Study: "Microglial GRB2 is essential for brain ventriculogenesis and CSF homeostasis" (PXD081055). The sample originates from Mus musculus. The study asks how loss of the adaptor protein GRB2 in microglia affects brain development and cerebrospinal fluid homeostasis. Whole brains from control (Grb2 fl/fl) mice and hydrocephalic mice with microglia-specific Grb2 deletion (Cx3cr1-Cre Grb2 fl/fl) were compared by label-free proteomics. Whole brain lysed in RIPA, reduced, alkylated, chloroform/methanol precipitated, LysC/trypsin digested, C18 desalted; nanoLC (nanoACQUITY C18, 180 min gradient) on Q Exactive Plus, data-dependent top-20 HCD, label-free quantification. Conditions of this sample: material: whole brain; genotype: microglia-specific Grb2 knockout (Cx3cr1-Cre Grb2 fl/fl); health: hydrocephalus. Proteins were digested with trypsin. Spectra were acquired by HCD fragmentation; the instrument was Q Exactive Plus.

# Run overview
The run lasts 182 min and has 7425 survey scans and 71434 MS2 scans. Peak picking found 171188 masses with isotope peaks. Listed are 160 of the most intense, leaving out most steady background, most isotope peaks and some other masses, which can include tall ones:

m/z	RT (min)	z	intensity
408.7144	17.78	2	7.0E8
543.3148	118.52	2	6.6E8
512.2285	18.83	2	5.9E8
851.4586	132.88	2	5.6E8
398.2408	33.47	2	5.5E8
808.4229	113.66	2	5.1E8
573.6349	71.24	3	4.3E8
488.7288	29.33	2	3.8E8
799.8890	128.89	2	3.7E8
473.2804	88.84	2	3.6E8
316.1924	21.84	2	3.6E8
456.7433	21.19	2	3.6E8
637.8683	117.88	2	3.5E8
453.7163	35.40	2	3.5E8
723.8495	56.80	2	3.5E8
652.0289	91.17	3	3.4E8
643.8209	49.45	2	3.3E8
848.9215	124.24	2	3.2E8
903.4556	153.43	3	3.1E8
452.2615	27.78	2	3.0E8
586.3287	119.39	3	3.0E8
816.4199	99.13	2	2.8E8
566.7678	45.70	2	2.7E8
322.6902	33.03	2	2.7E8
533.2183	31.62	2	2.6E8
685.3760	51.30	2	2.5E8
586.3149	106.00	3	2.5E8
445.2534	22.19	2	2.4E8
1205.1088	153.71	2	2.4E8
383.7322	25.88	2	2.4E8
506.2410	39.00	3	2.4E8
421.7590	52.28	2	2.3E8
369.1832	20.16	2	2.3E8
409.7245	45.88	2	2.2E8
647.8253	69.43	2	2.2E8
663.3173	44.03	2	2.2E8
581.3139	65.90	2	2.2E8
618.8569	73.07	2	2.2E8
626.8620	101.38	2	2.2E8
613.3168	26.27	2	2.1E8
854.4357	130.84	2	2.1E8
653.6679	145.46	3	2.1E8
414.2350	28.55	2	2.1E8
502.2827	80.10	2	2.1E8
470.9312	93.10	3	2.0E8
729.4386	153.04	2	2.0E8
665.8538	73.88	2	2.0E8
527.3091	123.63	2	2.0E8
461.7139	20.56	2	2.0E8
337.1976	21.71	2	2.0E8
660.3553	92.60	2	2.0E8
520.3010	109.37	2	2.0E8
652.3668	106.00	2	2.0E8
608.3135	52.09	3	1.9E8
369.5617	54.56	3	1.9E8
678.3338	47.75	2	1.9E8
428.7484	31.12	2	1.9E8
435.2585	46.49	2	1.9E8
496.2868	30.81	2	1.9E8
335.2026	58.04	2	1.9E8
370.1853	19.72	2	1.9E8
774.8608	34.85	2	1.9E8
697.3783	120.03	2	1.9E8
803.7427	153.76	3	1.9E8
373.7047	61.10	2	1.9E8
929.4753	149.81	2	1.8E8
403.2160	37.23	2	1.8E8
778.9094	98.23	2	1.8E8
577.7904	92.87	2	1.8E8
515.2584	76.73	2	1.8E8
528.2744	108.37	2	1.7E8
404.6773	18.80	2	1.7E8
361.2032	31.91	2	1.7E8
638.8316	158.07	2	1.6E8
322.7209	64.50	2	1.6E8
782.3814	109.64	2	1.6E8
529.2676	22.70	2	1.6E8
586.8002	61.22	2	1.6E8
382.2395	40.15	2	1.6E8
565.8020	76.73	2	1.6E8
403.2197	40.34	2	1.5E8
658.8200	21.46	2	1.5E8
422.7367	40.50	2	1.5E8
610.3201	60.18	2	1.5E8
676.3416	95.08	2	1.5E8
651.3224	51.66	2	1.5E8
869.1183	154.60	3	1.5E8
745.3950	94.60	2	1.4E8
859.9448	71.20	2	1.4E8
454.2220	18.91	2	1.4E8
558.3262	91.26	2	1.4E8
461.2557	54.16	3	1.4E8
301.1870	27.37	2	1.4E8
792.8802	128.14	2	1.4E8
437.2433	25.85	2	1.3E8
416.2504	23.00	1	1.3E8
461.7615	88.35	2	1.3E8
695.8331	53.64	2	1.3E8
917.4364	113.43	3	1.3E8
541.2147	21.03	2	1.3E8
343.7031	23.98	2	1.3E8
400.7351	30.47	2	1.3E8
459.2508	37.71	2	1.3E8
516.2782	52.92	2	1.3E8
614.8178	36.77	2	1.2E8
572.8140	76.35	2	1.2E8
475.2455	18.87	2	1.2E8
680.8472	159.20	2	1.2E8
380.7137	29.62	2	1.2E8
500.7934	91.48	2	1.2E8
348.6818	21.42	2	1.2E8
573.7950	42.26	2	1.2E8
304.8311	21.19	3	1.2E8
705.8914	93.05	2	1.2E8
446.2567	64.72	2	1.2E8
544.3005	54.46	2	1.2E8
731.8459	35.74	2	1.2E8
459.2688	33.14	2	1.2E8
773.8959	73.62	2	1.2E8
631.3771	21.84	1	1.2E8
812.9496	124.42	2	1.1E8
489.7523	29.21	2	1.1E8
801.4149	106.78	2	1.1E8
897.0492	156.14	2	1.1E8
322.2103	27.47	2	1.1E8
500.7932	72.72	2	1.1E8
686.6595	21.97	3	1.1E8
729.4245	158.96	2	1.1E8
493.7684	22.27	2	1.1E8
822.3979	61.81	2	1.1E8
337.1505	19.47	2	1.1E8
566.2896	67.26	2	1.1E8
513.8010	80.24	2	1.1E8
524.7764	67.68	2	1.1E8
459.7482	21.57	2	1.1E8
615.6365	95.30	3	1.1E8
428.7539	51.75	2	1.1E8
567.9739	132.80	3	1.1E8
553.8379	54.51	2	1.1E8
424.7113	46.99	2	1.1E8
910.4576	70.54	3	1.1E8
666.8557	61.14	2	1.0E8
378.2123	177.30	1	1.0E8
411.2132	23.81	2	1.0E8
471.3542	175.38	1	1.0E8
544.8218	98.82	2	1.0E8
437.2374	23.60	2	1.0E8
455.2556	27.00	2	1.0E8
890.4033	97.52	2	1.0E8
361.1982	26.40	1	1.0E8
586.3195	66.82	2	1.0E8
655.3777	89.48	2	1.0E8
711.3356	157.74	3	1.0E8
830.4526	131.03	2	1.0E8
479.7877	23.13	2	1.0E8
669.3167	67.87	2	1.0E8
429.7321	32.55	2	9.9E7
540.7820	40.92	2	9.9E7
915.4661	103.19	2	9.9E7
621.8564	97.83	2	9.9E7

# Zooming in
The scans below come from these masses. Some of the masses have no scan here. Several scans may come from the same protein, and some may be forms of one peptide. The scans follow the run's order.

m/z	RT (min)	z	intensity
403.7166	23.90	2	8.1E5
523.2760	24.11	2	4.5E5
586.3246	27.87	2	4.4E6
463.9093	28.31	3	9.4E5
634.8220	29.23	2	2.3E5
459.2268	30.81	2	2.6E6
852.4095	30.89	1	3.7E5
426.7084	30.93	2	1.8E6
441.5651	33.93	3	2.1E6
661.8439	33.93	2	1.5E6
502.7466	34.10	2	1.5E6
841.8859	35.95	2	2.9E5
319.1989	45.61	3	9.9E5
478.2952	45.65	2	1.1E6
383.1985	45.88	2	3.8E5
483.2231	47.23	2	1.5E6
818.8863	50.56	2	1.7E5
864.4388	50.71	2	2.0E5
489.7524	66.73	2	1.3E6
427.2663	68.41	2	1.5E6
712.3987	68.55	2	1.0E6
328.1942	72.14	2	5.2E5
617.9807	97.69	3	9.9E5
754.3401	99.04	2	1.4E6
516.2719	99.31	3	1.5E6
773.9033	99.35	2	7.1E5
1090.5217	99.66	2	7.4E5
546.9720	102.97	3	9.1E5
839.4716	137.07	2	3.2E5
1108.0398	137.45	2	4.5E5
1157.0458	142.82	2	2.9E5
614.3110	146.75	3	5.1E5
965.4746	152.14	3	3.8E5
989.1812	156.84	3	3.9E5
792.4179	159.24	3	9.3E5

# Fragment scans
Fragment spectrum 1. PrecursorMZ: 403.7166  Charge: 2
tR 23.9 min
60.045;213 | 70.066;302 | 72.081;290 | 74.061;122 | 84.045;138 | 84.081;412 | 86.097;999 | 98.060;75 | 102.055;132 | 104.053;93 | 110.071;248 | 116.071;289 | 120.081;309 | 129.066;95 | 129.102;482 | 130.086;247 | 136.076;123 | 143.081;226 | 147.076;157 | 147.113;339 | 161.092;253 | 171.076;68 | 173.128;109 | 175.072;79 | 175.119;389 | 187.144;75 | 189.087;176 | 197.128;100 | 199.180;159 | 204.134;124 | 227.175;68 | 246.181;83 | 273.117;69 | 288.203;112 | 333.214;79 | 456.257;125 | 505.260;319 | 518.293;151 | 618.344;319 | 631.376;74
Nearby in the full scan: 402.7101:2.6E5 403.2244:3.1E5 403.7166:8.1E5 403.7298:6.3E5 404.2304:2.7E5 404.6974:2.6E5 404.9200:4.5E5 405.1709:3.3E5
Peptide: STLGDSVK (99%)
Assigned peaks:
147.113 → y1
246.181 → y2
333.214 → y3
505.260 → y5
618.344 → y6
189.087 → b2
129.102 → y1-H2O
130.086 → y1-NH3
171.076 → b2-H2O
60.045 → a1
161.092 → a2
72.081 → imm V
74.061 → imm T
84.081 → imm K-NH3
86.097 → imm L/I

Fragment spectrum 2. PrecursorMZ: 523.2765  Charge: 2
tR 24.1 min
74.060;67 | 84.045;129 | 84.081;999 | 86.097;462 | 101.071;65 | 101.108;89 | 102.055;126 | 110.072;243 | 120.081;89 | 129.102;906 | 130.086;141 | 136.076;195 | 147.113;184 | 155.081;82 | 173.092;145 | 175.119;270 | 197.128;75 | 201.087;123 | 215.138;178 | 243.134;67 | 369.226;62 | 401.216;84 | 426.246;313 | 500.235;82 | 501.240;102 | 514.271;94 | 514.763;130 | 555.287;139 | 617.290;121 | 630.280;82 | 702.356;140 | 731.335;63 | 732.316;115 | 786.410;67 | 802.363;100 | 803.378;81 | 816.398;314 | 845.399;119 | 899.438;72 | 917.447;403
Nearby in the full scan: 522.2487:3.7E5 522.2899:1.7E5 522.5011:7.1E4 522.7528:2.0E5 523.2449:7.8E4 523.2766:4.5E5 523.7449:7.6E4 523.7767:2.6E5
Peptide: KTNFEGPPR (99%)
Assigned peaks:
175.119 → y1
369.226 → y3
426.246 → y4
555.287 → y5
702.356 → y6
816.398 → y7
917.447 → y8
899.438 → y8-H2O
101.108 → a1
514.271 → precursor-H2O²⁺
514.763 → precursor-NH3²⁺
74.060 → imm T
84.045 → imm E-H2O
84.081 → imm K-NH3
102.055 → imm E
120.081 → imm F

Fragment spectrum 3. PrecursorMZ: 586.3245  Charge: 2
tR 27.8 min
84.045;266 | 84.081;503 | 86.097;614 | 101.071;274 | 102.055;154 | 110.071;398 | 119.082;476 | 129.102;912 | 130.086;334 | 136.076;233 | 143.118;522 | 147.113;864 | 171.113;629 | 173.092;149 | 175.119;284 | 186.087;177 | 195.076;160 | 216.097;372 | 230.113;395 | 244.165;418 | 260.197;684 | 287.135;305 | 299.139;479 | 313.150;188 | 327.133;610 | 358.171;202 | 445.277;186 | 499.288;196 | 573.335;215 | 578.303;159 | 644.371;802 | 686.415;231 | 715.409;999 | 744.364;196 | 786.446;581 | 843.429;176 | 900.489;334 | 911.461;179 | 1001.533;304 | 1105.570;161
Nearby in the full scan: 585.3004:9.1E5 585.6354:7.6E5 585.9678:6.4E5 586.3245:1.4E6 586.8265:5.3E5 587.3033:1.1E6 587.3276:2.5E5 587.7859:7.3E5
Peptide: VATNAAAQNAIK (99%)
Assigned peaks:
147.113 → y1
260.197 → y2
445.277 → y4
573.335 → y5
644.371 → y6
715.409 → y7
786.446 → y8
900.489 → y9
1001.533 → y10
171.113 → b2
129.102 → y1-H2O
130.086 → y1-NH3
143.118 → a2
244.165 → a3
173.092 → int AT
186.087 → int NA
216.097 → int TN
287.135 → int ATN
358.171 → int ATNA
84.045 → imm Q-NH3
84.081 → imm K-NH3
86.097 → imm L/I
101.071 → imm Q

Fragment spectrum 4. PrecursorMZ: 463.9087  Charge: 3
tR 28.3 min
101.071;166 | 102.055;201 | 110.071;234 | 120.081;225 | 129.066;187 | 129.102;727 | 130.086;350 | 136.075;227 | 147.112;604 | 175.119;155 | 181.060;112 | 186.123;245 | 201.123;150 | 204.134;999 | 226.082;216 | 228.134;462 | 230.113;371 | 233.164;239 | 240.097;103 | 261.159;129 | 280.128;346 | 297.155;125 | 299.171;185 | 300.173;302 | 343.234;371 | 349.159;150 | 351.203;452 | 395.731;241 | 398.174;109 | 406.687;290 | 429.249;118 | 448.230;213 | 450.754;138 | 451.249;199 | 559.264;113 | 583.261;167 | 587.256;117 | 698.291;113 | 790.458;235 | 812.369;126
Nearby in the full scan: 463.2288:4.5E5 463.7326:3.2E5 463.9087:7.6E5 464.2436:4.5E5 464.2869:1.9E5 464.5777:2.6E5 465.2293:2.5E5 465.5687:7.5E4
Peptide: ENVEQPNHVPVK (90%)
Assigned peaks:
147.112 → y1
343.234 → y3
790.458 → y7
395.731 → y7²⁺
129.102 → y1-H2O
130.086 → y1-NH3
451.249 → y8-NH3²⁺
226.082 → b2-H2O
102.055 → a1
448.230 → int PNHV
101.071 → imm Q
110.071 → imm H

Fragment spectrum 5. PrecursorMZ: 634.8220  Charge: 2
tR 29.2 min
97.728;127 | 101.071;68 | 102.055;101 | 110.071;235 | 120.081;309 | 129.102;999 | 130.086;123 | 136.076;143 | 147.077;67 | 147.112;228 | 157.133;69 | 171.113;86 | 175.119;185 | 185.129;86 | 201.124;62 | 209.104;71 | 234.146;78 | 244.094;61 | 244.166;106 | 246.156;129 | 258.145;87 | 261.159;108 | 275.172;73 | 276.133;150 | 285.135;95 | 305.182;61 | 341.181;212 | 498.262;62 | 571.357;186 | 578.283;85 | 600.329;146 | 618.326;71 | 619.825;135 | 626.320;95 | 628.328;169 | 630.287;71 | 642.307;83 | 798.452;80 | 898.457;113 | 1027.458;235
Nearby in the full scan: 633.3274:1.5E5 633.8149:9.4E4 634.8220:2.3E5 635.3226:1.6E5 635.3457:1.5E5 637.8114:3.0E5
Peptide: IKTEEEAFSSK (90%)
Assigned peaks:
147.112 → y1
234.146 → y2
1027.458 → y9
578.283 → y10²⁺
129.102 → y1-H2O
130.086 → y1-NH3
626.320 → precursor-NH3²⁺
102.055 → imm E
120.081 → imm F

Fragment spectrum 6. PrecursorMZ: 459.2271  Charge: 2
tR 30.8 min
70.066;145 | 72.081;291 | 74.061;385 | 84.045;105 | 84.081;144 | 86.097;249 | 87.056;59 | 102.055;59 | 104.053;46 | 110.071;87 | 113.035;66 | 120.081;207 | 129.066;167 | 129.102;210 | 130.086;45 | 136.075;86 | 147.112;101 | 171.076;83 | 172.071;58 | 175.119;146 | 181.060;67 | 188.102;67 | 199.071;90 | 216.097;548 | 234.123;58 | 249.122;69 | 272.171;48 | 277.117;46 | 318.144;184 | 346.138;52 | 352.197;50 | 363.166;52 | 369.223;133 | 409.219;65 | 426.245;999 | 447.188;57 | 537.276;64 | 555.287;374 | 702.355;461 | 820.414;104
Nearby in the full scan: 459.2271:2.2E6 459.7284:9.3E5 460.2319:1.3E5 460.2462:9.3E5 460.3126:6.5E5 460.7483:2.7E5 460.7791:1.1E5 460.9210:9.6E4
Compared with scan 2, the neutral mass is about 128.10 Da lighter. The peaks in common include that scan's y1, y3, y4, y5 and y6.
Peptide: TNFEGPPR (99%)
Assigned peaks:
175.119 → y1
272.171 → y2
369.223 → y3
426.245 → y4
555.287 → y5
702.355 → y6
216.097 → b2
363.166 → b3
352.197 → y3-NH3
409.219 → y4-NH3
537.276 → y5-H2O
199.071 → b2-NH3
346.138 → b3-NH3
74.061 → a1
188.102 → a2
249.122 → int FE-CO
277.117 → int FE
70.066 → imm P
84.045 → imm E-H2O
87.056 → imm N
102.055 → imm E
120.081 → imm F

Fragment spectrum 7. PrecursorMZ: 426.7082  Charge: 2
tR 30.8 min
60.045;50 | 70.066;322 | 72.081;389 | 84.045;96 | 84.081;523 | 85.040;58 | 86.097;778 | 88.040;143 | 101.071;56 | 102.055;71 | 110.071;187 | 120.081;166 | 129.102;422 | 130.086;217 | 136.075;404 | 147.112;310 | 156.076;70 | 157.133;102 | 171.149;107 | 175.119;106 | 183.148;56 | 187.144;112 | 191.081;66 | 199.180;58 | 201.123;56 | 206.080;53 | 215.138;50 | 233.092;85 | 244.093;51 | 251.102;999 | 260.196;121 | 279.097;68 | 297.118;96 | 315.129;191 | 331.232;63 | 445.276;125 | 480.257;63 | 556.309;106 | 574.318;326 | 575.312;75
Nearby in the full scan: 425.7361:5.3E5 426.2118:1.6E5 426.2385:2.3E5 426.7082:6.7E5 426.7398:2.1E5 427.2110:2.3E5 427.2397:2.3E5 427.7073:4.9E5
Peptide: DYENAIK (99%)
Assigned peaks:
147.112 → y1
260.196 → y2
331.232 → y3
445.276 → y4
574.318 → y5
279.097 → b2
129.102 → y1-H2O
130.086 → y1-NH3
556.309 → y5-H2O
88.040 → a1
251.102 → a2
244.093 → int EN
297.118 → int ENA-H2O
315.129 → int ENA
84.045 → imm E-H2O
84.081 → imm K-NH3
86.097 → imm L/I
102.055 → imm E
136.075 → imm Y

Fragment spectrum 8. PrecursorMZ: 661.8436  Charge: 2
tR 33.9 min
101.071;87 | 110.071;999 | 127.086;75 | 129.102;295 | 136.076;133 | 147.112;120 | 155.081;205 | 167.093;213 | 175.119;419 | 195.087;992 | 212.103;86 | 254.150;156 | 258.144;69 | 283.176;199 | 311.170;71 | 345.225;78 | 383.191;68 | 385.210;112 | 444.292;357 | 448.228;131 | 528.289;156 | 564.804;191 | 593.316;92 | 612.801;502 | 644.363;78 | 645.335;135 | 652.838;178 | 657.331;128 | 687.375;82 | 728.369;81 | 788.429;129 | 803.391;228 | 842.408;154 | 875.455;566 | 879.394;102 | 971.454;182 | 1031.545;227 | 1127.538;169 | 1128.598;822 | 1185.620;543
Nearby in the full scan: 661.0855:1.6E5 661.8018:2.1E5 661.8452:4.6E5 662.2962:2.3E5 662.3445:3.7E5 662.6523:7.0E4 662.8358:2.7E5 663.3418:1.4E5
Peptide: HGPGVSTQDVAVR (99%)
Assigned peaks:
175.119 → y1
345.225 → y3
444.292 → y4
687.375 → y6
788.429 → y7
875.455 → y8
1031.545 → y10
1128.598 → y11
564.804 → y11²⁺
1185.620 → y12
593.316 → y12²⁺
195.087 → b2
448.228 → b5
879.394 → b9
167.093 → a2
652.838 → precursor-H2O²⁺
127.086 → int GP-CO
155.081 → int GP
212.103 → int GPG
254.150 → int PGV
311.170 → int GPGV
385.210 → int DVAV
101.071 → imm Q
110.071 → imm H

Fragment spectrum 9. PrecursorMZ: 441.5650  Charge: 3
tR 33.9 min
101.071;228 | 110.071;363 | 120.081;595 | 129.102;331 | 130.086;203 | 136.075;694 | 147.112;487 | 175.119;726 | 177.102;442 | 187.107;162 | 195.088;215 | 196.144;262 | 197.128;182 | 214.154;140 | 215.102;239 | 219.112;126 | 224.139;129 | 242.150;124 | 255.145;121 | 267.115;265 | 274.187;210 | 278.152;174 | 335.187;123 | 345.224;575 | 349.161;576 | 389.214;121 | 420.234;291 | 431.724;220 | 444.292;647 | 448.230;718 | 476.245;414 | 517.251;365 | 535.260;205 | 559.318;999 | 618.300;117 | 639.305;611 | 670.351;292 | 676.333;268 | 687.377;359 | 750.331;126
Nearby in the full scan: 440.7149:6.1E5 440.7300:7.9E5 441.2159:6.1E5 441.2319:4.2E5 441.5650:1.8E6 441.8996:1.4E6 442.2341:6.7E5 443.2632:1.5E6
The same neutral mass as scan 8, at another charge and at about the same time. Shared peaks include that scan's b2, b5, y1, y3, y4 and y6.
Peptide: HGPGVSTQDVAVR (99%)
Assigned peaks:
175.119 → y1
274.187 → y2
345.224 → y3
444.292 → y4
559.318 → y5
687.377 → y6
195.088 → b2
349.161 → b4
448.230 → b5
535.260 → b6
670.351 → y6-NH3
335.187 → y6-H2O²⁺
517.251 → b6-H2O
618.300 → b7-H2O
420.234 → a5
187.107 → int VS
215.102 → int DV
101.071 → imm Q
110.071 → imm H

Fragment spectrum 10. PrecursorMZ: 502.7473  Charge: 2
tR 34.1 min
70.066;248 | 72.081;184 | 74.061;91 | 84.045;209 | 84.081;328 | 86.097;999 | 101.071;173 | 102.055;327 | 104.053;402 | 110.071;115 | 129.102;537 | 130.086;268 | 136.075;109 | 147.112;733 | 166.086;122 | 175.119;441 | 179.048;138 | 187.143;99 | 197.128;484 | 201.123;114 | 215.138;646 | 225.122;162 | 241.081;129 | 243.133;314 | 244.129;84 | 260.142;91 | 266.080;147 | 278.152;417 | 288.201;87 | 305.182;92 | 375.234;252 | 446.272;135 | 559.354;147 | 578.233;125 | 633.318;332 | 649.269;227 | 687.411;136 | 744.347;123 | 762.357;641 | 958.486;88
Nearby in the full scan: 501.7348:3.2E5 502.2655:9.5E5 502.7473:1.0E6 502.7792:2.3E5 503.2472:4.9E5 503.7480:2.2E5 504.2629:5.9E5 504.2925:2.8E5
Peptide: LELAC[+57.0215]QDR (80%)
Assigned peaks:
175.119 → y1
578.233 → y4
649.269 → y5
762.357 → y6
243.133 → b2
744.347 → y6-H2O
225.122 → b2-H2O
215.138 → a2
84.045 → imm E-H2O
86.097 → imm L/I
101.071 → imm Q
102.055 → imm E

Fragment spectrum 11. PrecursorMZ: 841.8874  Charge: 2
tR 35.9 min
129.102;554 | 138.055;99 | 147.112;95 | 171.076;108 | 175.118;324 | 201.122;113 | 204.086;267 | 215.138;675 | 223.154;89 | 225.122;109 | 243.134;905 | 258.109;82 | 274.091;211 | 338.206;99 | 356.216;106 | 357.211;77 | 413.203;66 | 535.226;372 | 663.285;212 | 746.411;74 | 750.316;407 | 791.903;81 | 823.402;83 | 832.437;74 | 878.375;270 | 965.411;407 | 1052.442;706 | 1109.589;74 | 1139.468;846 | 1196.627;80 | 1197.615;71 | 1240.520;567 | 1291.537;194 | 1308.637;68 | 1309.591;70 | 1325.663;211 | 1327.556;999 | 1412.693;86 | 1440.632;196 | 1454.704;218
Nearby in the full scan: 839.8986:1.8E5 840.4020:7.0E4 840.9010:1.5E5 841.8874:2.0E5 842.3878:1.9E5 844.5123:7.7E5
Peptide: ELLSTSSSQSQC[+57.0215]AER (99%)
Assigned peaks:
175.118 → y1
535.226 → y4
663.285 → y5
750.316 → y6
878.375 → y7
965.411 → y8
1052.442 → y9
1139.468 → y10
1240.520 → y11
1327.556 → y12
1440.632 → y13
243.134 → b2
356.216 → b3
225.122 → b2-H2O
338.206 → b3-H2O
1291.537 → b12-NH3
215.138 → a2
201.122 → int LS

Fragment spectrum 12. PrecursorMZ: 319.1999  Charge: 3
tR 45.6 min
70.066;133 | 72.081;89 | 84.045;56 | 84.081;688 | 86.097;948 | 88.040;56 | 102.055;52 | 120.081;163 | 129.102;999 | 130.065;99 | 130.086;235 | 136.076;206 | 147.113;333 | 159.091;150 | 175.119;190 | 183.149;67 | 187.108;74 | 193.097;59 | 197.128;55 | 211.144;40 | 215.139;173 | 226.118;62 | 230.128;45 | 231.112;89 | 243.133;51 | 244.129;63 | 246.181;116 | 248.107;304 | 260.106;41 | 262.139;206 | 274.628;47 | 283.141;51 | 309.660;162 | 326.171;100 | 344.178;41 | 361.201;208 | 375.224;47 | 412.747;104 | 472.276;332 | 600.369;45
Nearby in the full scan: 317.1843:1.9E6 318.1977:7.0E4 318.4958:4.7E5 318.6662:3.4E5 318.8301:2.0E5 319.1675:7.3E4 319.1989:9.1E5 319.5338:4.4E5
Peptide: LELKPIDK (99%)
Assigned peaks:
147.113 → y1
262.139 → y2
375.224 → y3
472.276 → y4
600.369 → y5
243.133 → b2
129.102 → y1-H2O
130.086 → y1-NH3
244.129 → y2-H2O
412.747 → y7-H2O²⁺
215.139 → a2
326.171 → int PID
70.066 → imm P
84.045 → imm E-H2O
84.081 → imm K-NH3
86.097 → imm L/I
88.040 → imm D
102.055 → imm E

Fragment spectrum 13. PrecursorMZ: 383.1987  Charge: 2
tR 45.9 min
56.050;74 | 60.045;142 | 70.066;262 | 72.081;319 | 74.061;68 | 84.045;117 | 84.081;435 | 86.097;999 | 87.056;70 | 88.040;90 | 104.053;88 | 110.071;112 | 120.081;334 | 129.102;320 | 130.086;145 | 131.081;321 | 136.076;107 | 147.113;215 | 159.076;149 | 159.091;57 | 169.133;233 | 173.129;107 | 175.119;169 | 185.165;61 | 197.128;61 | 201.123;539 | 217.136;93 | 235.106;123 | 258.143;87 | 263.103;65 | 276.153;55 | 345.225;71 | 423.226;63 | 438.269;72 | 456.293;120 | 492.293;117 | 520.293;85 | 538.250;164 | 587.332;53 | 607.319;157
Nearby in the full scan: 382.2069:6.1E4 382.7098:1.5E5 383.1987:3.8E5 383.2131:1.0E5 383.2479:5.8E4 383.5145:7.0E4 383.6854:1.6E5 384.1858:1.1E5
Peptide: SADFLGR (99%)
Assigned peaks:
175.119 → y1
345.225 → y3
492.293 → y4
607.319 → y5
159.076 → b2
60.045 → a1
131.081 → a2
86.097 → imm L/I
88.040 → imm D
120.081 → imm F

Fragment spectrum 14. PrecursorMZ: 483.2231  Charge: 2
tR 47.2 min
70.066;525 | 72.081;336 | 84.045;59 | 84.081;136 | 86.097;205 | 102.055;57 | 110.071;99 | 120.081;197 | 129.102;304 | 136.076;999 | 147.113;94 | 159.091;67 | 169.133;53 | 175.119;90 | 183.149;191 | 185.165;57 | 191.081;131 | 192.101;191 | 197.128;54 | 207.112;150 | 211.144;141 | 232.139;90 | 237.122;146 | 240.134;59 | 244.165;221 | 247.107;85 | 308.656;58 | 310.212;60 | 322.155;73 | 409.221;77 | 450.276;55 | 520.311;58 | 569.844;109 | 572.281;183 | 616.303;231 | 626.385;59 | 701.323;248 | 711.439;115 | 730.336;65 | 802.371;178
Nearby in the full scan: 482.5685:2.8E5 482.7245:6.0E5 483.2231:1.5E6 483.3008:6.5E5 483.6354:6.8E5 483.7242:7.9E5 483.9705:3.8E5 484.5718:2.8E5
Peptide: YTEYSFR (99%)
Assigned peaks:
175.119 → y1
409.221 → y3
572.281 → y4
701.323 → y5
802.371 → y6
247.107 → b2-H2O
237.122 → a2
84.045 → imm E-H2O
102.055 → imm E
120.081 → imm F
136.076 → imm Y

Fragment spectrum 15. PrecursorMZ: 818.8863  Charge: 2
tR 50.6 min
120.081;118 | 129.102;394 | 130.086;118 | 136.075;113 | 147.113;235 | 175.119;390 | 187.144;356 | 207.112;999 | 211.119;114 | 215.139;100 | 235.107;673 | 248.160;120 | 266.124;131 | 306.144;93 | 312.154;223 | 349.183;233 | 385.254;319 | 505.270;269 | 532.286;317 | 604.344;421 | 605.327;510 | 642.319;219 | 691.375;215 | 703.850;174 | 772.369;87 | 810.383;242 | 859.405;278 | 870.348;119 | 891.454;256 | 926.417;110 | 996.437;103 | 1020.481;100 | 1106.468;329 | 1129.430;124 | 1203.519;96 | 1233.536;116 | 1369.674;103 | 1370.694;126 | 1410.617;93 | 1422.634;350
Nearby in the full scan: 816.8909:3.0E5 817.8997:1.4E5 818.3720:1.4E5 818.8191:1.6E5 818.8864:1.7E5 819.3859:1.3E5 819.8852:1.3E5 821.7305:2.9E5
Peptide: TLSGEEEAESVGVSSR (99%)
Assigned peaks:
175.119 → y1
349.183 → y3
505.270 → y5
604.344 → y6
691.375 → y7
891.454 → y9
1422.634 → y14
215.139 → b2
187.144 → a2

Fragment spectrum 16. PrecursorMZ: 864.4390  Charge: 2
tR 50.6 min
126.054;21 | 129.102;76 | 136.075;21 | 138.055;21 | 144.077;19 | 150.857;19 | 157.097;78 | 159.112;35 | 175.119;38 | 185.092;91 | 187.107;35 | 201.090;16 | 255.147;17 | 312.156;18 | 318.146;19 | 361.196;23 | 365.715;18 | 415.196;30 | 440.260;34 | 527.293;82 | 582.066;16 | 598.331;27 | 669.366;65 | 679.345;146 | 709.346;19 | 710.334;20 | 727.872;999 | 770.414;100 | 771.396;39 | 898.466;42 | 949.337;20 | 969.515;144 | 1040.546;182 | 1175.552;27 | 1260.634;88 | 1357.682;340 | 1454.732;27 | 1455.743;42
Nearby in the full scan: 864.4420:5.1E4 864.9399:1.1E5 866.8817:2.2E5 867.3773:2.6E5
Peptide: SVSPPGYAAQTAASPAPR (99%)
Assigned peaks:
175.119 → y1
440.260 → y4
527.293 → y5
598.331 → y6
669.366 → y7
770.414 → y8
898.466 → y9
969.515 → y10
1040.546 → y11
1260.634 → y13
1357.682 → y14
679.345 → y14²⁺
1454.732 → y15
727.872 → y15²⁺
187.107 → b2
255.147 → y2-NH3
159.112 → a2
157.097 → int SP-CO
185.092 → int SP
318.146 → int PGY
415.196 → int PPGY
136.075 → imm Y
1455.743 → y15 M+1

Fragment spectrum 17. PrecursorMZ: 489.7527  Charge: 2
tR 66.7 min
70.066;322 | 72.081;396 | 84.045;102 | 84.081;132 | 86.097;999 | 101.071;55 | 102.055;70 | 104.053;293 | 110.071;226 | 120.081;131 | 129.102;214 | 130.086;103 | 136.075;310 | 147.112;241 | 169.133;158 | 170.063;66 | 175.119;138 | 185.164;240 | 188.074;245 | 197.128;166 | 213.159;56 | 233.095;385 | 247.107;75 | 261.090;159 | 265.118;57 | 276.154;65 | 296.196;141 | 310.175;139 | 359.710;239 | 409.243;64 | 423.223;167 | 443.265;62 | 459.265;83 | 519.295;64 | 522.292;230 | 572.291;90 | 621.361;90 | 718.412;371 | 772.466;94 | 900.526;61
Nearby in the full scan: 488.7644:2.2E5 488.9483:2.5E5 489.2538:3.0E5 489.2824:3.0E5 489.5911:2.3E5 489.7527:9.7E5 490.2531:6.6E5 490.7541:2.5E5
Peptide: MEPVVFEK (99%)
Assigned peaks:
147.112 → y1
276.154 → y2
423.223 → y3
522.292 → y4
621.361 → y5
718.412 → y6
359.710 → y6²⁺
261.090 → b2
129.102 → y1-H2O
130.086 → y1-NH3
233.095 → a2
169.133 → int PV-CO
197.128 → int PV
296.196 → int PVV
443.265 → int PVVF
70.066 → imm P
72.081 → imm V
84.045 → imm E-H2O
84.081 → imm K-NH3
102.055 → imm E
104.053 → imm M
120.081 → imm F

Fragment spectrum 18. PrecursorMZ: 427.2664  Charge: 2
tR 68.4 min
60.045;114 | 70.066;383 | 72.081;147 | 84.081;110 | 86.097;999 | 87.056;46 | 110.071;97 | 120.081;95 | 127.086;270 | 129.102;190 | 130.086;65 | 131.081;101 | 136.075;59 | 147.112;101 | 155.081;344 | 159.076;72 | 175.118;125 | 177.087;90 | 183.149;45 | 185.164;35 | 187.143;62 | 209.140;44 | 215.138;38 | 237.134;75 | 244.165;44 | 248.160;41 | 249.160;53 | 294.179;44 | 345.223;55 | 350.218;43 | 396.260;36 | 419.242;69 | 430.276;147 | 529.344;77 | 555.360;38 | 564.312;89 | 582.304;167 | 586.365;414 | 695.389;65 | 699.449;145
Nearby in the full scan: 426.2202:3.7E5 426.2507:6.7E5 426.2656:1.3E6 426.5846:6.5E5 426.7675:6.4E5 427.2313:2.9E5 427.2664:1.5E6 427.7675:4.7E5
Peptide: GPLGVALAR (99%)
Assigned peaks:
175.118 → y1
430.276 → y4
529.344 → y5
586.365 → y6
699.449 → y7
155.081 → b2
127.086 → a2
70.066 → imm P
72.081 → imm V
86.097 → imm L/I

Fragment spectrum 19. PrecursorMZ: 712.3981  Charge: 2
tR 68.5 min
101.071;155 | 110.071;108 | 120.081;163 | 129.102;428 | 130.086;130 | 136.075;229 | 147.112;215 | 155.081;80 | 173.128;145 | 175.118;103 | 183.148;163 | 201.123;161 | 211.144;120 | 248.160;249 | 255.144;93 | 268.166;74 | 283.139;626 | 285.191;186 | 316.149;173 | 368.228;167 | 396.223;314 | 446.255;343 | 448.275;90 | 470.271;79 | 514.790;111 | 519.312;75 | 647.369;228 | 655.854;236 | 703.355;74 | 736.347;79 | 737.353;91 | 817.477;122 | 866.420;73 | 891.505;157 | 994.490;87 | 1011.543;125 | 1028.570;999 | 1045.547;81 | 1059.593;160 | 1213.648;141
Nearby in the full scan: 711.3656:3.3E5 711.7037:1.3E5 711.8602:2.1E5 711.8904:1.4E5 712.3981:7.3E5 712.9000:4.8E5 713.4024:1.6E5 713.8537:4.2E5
Peptide: LPGQPNGLGAASITK (99%)
Assigned peaks:
147.112 → y1
248.160 → y2
448.275 → y4
519.312 → y5
647.369 → y7
817.477 → y9
1028.570 → y11
514.790 → y11²⁺
1213.648 → y13
655.854 → y14²⁺
211.144 → b2
268.166 → b3
396.223 → b4
129.102 → y1-H2O
130.086 → y1-NH3
1011.543 → y11-NH3
1045.547 → b12-H2O
183.148 → a2
368.228 → a4
155.081 → int PG
173.128 → int SI-CO
201.123 → int SI
283.139 → int PGQ
101.071 → imm Q

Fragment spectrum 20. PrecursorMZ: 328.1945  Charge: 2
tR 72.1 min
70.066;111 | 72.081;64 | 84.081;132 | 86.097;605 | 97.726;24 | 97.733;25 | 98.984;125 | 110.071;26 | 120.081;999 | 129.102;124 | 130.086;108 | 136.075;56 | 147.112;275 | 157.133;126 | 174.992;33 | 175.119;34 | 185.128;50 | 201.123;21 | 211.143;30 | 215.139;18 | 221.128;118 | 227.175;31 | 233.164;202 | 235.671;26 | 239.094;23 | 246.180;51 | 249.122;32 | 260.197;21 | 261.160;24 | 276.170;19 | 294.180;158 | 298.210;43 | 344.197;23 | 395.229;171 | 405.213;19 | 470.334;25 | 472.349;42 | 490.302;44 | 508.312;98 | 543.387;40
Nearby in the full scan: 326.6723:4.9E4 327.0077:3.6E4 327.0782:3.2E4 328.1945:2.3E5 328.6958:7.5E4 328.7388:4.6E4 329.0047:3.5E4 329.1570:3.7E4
Peptide: unknown

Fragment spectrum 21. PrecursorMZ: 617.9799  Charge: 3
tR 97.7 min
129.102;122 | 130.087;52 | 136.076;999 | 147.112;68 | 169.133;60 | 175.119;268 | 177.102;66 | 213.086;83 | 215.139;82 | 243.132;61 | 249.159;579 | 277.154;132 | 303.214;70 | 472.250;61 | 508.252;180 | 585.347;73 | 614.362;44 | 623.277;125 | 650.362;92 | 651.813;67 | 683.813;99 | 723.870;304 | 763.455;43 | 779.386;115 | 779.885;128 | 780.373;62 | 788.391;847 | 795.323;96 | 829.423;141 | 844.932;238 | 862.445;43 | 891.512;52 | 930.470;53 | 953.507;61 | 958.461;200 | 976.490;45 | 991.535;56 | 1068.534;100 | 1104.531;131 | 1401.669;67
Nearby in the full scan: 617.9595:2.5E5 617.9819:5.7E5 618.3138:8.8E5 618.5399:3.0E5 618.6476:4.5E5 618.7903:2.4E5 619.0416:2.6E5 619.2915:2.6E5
Peptide: YLESVRPVLGDDAFDR (99%)
Assigned peaks:
175.119 → y1
508.252 → y4
623.277 → y5
795.323 → y7
1104.531 → y10
723.870 → y13²⁺
788.391 → y14²⁺
844.932 → y15²⁺
277.154 → b2
779.386 → y14-H2O²⁺
779.885 → y14-NH3²⁺
249.159 → a2
215.139 → int LE-CO
243.132 → int LE
472.250 → int ESVR
136.076 → imm Y

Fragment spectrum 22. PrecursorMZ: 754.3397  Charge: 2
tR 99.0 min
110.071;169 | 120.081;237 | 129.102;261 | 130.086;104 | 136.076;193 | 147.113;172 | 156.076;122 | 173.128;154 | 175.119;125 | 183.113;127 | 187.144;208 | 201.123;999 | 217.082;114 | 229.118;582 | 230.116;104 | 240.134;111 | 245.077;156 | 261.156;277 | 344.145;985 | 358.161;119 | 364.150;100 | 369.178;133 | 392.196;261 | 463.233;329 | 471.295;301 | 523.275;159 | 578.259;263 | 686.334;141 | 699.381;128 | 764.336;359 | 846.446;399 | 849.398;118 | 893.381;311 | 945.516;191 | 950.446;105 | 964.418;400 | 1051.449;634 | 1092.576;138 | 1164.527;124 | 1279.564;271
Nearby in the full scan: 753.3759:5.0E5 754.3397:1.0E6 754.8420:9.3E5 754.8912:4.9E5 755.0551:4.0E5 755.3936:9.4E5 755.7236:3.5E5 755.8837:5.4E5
Peptide: VEDLSAEWDAMGGK (99%)
Assigned peaks:
147.113 → y1
261.156 → y3
392.196 → y4
463.233 → y5
578.259 → y6
764.336 → y7
893.381 → y8
964.418 → y9
1051.449 → y10
1164.527 → y11
1279.564 → y12
229.118 → b2
344.145 → b3
129.102 → y1-H2O
130.086 → y1-NH3
201.123 → a2
217.082 → int ED-CO
245.077 → int ED
358.161 → int EDL

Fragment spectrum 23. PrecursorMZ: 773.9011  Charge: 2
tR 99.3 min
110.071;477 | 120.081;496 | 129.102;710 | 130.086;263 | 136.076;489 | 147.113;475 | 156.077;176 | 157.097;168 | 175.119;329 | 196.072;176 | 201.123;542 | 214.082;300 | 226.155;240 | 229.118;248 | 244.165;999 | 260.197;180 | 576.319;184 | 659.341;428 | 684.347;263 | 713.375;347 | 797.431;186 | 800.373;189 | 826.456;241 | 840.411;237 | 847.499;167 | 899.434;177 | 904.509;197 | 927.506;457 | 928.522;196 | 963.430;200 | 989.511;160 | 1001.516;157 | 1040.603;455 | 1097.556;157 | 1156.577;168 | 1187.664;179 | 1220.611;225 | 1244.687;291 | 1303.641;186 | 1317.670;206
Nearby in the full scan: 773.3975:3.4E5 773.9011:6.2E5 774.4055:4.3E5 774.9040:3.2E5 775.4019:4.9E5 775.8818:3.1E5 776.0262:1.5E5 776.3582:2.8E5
Peptide: GSSAGFLTLHNAFPK (99%)
Assigned peaks:
147.113 → y1
244.165 → y2
576.319 → y5
713.375 → y6
826.456 → y7
927.506 → y8
1040.603 → y9
1187.664 → y10
1244.687 → y11
1156.577 → b12
1303.641 → b13
129.102 → y1-H2O
130.086 → y1-NH3
226.155 → y2-H2O
214.082 → b3-H2O
110.071 → imm H
120.081 → imm F

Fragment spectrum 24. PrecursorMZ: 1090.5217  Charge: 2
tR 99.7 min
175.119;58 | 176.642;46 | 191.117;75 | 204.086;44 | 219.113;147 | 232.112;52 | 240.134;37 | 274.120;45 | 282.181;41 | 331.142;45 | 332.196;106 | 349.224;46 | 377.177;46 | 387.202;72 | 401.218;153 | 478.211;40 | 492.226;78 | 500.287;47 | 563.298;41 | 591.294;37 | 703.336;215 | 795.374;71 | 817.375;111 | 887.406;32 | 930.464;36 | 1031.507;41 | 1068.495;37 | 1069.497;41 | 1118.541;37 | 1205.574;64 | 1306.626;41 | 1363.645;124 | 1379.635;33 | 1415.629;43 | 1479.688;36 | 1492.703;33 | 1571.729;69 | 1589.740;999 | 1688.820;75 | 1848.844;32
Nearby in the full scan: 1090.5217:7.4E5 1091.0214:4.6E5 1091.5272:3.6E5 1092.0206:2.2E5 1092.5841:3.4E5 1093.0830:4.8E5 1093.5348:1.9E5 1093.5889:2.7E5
Peptide: AFLC[+57.0215]VPEGTSSTLNPTQSDR (99%)
Assigned peaks:
175.119 → y1
377.177 → y3
703.336 → y6
930.464 → y8
1031.507 → y9
1118.541 → y10
1205.574 → y11
1306.626 → y12
1589.740 → y15
795.374 → y15²⁺
1688.820 → y16
1848.844 → y17
219.113 → b2
332.196 → b3
492.226 → b4
591.294 → b5
1363.645 → b13
1571.729 → y15-H2O
191.117 → a2
563.298 → a5
274.120 → int LC[+57.0215]

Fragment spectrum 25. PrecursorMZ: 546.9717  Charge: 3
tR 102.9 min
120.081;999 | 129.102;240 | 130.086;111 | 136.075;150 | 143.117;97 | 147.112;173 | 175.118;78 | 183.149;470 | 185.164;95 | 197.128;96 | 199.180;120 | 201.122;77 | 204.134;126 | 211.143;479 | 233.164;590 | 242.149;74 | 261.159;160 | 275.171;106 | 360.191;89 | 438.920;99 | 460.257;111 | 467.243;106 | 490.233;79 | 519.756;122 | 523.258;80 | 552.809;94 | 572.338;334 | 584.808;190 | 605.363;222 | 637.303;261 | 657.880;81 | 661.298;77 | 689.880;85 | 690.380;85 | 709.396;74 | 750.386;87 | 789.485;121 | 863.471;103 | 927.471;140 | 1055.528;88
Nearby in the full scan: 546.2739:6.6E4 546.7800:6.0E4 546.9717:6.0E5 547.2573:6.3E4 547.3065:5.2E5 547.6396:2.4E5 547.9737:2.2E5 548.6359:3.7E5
Peptide: LFPLIQAM[+15.9949]HPSLAGK (99%)
Assigned peaks:
147.112 → y1
204.134 → y2
275.171 → y3
572.338 → y6
709.396 → y7
927.471 → y9
1055.528 → y10
584.808 → y11²⁺
689.880 → y13²⁺
460.257 → y13³⁺
261.159 → b2
129.102 → y1-H2O
130.086 → y1-NH3
863.471 → y9-CH4SO
519.756 → y10-NH3²⁺
552.809 → y11-CH4SO²⁺
657.880 → y13-CH4SO²⁺
233.164 → a2
183.149 → int PL-CO
201.122 → int SL
211.143 → int PL
242.149 → int IQ
120.081 → imm F
690.380 → y13²⁺ M+1

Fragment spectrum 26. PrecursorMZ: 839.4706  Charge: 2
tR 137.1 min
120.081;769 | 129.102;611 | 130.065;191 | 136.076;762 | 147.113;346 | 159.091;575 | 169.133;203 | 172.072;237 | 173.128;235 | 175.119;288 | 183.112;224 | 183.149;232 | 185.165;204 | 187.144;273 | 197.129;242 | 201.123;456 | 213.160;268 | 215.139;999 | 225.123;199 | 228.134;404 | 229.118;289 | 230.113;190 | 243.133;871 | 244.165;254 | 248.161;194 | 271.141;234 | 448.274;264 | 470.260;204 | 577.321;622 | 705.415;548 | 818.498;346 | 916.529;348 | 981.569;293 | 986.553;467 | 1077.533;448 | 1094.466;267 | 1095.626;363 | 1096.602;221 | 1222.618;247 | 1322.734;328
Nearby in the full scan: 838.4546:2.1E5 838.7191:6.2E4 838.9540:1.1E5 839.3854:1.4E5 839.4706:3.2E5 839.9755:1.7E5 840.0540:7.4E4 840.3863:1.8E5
Peptide: ELINLNYIGTVSLTK (90%)
Assigned peaks:
147.113 → y1
248.161 → y2
448.274 → y4
705.415 → y7
818.498 → y8
981.569 → y9
1322.734 → y12
243.133 → b2
470.260 → b4
129.102 → y1-H2O
225.123 → b2-H2O
215.139 → a2
136.076 → imm Y

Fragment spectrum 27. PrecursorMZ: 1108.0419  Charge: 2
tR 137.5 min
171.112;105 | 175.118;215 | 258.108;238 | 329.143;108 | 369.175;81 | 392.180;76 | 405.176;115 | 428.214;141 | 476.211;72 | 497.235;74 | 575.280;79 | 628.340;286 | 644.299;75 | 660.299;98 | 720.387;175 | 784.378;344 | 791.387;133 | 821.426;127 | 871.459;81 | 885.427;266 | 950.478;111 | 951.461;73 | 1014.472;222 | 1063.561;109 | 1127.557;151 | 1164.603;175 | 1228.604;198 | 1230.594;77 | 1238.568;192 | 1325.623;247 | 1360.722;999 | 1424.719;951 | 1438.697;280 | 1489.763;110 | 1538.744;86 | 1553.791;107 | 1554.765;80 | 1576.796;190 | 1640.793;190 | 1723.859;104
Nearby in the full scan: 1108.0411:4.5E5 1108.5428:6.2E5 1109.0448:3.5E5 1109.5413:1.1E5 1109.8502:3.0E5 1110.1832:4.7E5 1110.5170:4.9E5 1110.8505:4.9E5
Peptide: AVAGEFSEPVTLETPAFM[+15.9949]FR (99%)
Assigned peaks:
175.118 → y1
784.378 → y6
885.427 → y7
1014.472 → y8
1127.557 → y9
1228.604 → y10
1424.719 → y12
1640.793 → y14
171.112 → b2
428.214 → b5
575.280 → b6
821.426 → y7-CH4SO
1063.561 → y9-CH4SO
1164.603 → y10-CH4SO
1360.722 → y12-CH4SO
1489.763 → y13-CH4SO
1576.796 → y14-CH4SO
1723.859 → y15-CH4SO
644.299 → b7-H2O
258.108 → int AGE
405.176 → int AGEF

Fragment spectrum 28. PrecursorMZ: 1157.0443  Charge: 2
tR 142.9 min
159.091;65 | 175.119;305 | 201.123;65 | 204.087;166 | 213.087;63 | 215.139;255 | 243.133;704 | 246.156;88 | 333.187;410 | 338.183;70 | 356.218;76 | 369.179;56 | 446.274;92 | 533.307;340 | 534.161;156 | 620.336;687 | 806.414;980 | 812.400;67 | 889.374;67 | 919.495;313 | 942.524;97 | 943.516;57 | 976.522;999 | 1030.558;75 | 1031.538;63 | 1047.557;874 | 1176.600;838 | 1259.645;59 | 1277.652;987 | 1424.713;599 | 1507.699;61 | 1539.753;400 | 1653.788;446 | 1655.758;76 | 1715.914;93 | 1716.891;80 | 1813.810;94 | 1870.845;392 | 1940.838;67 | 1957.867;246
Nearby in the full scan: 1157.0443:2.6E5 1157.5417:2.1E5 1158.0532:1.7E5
Peptide: LELSGC[+57.0215]NDFTEAGLWSSLSAR (99%)
Assigned peaks:
175.119 → y1
246.156 → y2
333.187 → y3
446.274 → y4
533.307 → y5
620.336 → y6
806.414 → y7
919.495 → y8
976.522 → y9
1047.557 → y10
1176.600 → y11
1277.652 → y12
1424.713 → y13
1539.753 → y14
1653.788 → y15
1813.810 → y16
1870.845 → y17
1957.867 → y18
243.133 → b2
356.218 → b3
889.374 → b8
1259.645 → y12-H2O
1940.838 → y18-NH3
215.139 → a2
201.123 → int LS
159.091 → imm W

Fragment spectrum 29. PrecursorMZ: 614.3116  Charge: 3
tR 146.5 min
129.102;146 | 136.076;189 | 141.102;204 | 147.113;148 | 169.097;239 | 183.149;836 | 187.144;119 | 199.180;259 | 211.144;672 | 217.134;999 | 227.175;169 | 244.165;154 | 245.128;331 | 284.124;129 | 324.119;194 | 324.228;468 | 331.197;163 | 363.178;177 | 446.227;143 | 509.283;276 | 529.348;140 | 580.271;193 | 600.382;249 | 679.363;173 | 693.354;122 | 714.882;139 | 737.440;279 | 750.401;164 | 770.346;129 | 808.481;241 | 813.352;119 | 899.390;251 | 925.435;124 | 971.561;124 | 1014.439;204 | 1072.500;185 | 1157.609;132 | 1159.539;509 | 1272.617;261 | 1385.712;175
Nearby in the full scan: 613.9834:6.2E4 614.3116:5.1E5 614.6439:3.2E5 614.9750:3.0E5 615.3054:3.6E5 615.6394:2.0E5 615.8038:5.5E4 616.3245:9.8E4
Peptide: EDPAASLDAYAHALLAGR (99%)
Assigned peaks:
529.348 → y5
600.382 → y6
737.440 → y7
808.481 → y8
1157.609 → y11
679.363 → y13²⁺
714.882 → y14²⁺
750.401 → y15²⁺
324.119 → b3-H2O
284.124 → int DPA
136.076 → imm Y

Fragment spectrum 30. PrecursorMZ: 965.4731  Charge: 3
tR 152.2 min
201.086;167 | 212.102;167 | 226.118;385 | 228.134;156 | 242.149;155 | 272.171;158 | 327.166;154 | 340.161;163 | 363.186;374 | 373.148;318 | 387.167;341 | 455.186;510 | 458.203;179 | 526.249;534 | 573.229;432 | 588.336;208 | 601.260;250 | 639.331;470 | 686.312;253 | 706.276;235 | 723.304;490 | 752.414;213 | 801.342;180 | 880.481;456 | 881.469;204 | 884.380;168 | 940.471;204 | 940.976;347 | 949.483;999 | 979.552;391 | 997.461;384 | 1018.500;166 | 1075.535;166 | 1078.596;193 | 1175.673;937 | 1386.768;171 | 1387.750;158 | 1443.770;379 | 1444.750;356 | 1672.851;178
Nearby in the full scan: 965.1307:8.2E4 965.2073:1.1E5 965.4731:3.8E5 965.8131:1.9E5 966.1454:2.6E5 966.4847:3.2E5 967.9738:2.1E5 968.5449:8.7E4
Peptide: AEWADIDPVPQNDGPNPVVQIIYSEK (90%)
Assigned peaks:
363.186 → y3
526.249 → y4
639.331 → y5
752.414 → y6
880.481 → y7
979.552 → y8
1078.596 → y9
1175.673 → y10
588.336 → y10²⁺
1386.768 → y12
1443.770 → y13
1672.851 → y15
949.483 → y17²⁺
201.086 → b2
387.167 → b3
458.203 → b4
573.229 → b5
686.312 → b6
801.342 → b7
997.461 → b9
940.471 → y17-H2O²⁺
940.976 → y17-NH3²⁺
212.102 → int PN
226.118 → int PQ
228.134 → int VQ
242.149 → int QI
340.161 → int PQN
373.148 → int WAD
455.186 → int PQND

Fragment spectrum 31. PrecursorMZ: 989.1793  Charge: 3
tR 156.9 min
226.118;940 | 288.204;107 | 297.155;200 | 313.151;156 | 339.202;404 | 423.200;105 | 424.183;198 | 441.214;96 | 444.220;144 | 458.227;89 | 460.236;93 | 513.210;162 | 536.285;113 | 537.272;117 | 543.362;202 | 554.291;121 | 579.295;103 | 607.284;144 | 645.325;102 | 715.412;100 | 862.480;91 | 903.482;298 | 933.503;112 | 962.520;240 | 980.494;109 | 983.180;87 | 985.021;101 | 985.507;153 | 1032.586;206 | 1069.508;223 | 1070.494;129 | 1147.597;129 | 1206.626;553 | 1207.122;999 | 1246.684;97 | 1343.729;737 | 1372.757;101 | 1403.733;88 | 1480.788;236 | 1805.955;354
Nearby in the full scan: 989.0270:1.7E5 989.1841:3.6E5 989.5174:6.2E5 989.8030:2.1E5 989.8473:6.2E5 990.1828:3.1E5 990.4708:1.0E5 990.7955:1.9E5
Peptide: QSPQLPQAFYPVEHPVDVAFGDILAAR (99%)
Assigned peaks:
543.362 → y5
715.412 → y7
862.480 → y8
933.503 → y9
1032.586 → y10
1147.597 → y11
1246.684 → y12
1343.729 → y13
1480.788 → y14
1805.955 → y17
903.482 → y17²⁺
985.021 → y18²⁺
1206.626 → y22²⁺
313.151 → b3
441.214 → b4
554.291 → b5
423.200 → b4-H2O
424.183 → b4-NH3
536.285 → b5-H2O
537.272 → b5-NH3
980.494 → b9-NH3
983.180 → precursor-H2O³⁺
226.118 → int PQ
297.155 → int PQA
339.202 → int PQL
607.284 → int PQAFY
1207.122 → y22²⁺ M+1

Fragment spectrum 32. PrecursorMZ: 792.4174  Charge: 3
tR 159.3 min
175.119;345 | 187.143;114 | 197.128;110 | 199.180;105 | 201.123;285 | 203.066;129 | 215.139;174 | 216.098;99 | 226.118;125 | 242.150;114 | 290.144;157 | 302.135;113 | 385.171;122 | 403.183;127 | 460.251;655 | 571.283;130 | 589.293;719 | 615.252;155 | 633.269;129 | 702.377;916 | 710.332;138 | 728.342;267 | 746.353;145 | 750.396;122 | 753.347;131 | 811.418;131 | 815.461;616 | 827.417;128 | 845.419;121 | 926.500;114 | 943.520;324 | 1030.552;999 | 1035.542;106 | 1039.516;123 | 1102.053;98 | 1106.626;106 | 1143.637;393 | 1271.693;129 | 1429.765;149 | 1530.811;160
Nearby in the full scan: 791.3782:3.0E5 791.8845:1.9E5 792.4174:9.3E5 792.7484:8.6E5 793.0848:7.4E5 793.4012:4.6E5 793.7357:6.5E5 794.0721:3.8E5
Peptide: SDVTETLVTGTQLSQLIEGLDR (99%)
Assigned peaks:
175.119 → y1
290.144 → y2
460.251 → y4
589.293 → y5
702.377 → y6
815.461 → y7
943.520 → y8
1030.552 → y9
1143.637 → y10
1271.693 → y11
1429.765 → y13
1530.811 → y14
203.066 → b2
302.135 → b3
403.183 → b4
633.269 → b6
746.353 → b7
845.419 → b8
571.283 → y5-H2O
926.500 → y8-NH3
385.171 → b4-H2O
728.342 → b7-H2O
827.417 → b8-H2O
187.143 → int TL-CO
197.128 → int TL-H2O
201.123 → int VT
215.139 → int TL
216.098 → int SQ
242.150 → int QL

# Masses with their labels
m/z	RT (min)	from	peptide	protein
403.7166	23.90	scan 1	STLGDSVK	Btbd8
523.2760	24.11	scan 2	KTNFEGPPR	Fsd1
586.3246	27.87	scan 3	VATNAAAQNAIK	Tln2
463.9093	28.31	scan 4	ENVEQPNHVPVK	Plcl2
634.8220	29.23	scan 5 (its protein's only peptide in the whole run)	IKTEEEAFSSK	Dcun1d4 (rests on one peptide)
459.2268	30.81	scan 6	TNFEGPPR	Fsd1
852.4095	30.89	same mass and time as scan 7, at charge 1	DYENAIK	Ppp5c
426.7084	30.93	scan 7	DYENAIK	Ppp5c
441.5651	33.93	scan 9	HGPGVSTQDVAVR	Neo1
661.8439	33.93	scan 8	HGPGVSTQDVAVR	Neo1
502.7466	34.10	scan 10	LELAC[+57.0215]QDR (uncertain)	Btbd8, if the peptide is right
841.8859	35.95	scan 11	ELLSTSSSQSQC[+57.0215]AER	Wdr91
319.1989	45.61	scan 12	LELKPIDK	Neo1
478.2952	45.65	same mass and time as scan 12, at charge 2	LELKPIDK	Neo1
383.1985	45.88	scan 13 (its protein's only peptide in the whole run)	SADFLGR	Mctp1 (rests on one peptide)
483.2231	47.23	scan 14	YTEYSFR	Neo1
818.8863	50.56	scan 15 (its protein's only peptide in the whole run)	TLSGEEEAESVGVSSR	Borcs6 (rests on one peptide)
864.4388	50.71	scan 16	SVSPPGYAAQTAASPAPR	Adcy5
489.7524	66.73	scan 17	MEPVVFEK	Smap2
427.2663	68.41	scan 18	GPLGVALAR	Plcl2
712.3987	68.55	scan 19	LPGQPNGLGAASITK	Fbxl16
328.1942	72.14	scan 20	unknown	-
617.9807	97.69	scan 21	YLESVRPVLGDDAFDR	Cpt1c
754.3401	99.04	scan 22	VEDLSAEWDAMGGK	Fsd1
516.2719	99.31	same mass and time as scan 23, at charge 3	GSSAGFLTLHNAFPK	Cacng8
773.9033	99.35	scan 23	GSSAGFLTLHNAFPK	Cacng8
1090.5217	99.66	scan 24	AFLC[+57.0215]VPEGTSSTLNPTQSDR	Btbd8
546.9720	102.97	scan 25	LFPLIQAM[+15.9949]HPSLAGK	Pabpc1
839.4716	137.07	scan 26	ELINLNYIGTVSLTK	Dhrs7
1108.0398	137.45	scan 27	AVAGEFSEPVTLETPAFM[+15.9949]FR	Fsd1
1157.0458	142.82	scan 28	LELSGC[+57.0215]NDFTEAGLWSSLSAR	Fbxl16
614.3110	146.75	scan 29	EDPAASLDAYAHALLAGR	Cpt1c
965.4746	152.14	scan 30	AEWADIDPVPQNDGPNPVVQIIYSEK	Fnta
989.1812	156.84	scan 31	QSPQLPQAFYPVEHPVDVAFGDILAAR	Pam
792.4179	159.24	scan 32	SDVTETLVTGTQLSQLIEGLDR	Neo1

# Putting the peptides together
- Scans 1 and 24: 2 peptides of BTB/POZ domain-containing protein 8 (Btbd8, D3YUB6). These scans cover residues 1011-1018 and 1109-1128 of its 1751 residues. Scan 10 may belong here too.
- Scans 2, 6, 22 and 27: 4 peptides of Fibronectin type III and SPRY domain-containing protein 1 (Fsd1, Q7TPM6). These scans cover residues 204-212, 252-271 and 283-296 of its 496 residues.
- Scans 4 and 18: 2 peptides of Inactive phospholipase C-like protein 2 (Plcl2, Q8K394). These scans cover residues 76-84 and 600-611 of its 1128 residues.
- Scans 8, 9, 12, 14 and 32: 4 peptides of Neogenin (Neo1, P97798). These scans cover residues 633-639, 646-658, 711-732 and 1201-1208 of its 1492 residues.
- Scans 19 and 28: 2 peptides of F-box/LRR-repeat protein 16 (Fbxl16, A2RT62). These scans cover residues 23-37 and 223-243 of its 479 residues.
- Scans 21 and 29: 2 peptides of Palmitoyl thioesterase CPT1C (Cpt1c, Q8BGD5). These scans cover residues 186-201 and 426-443 of its 798 residues.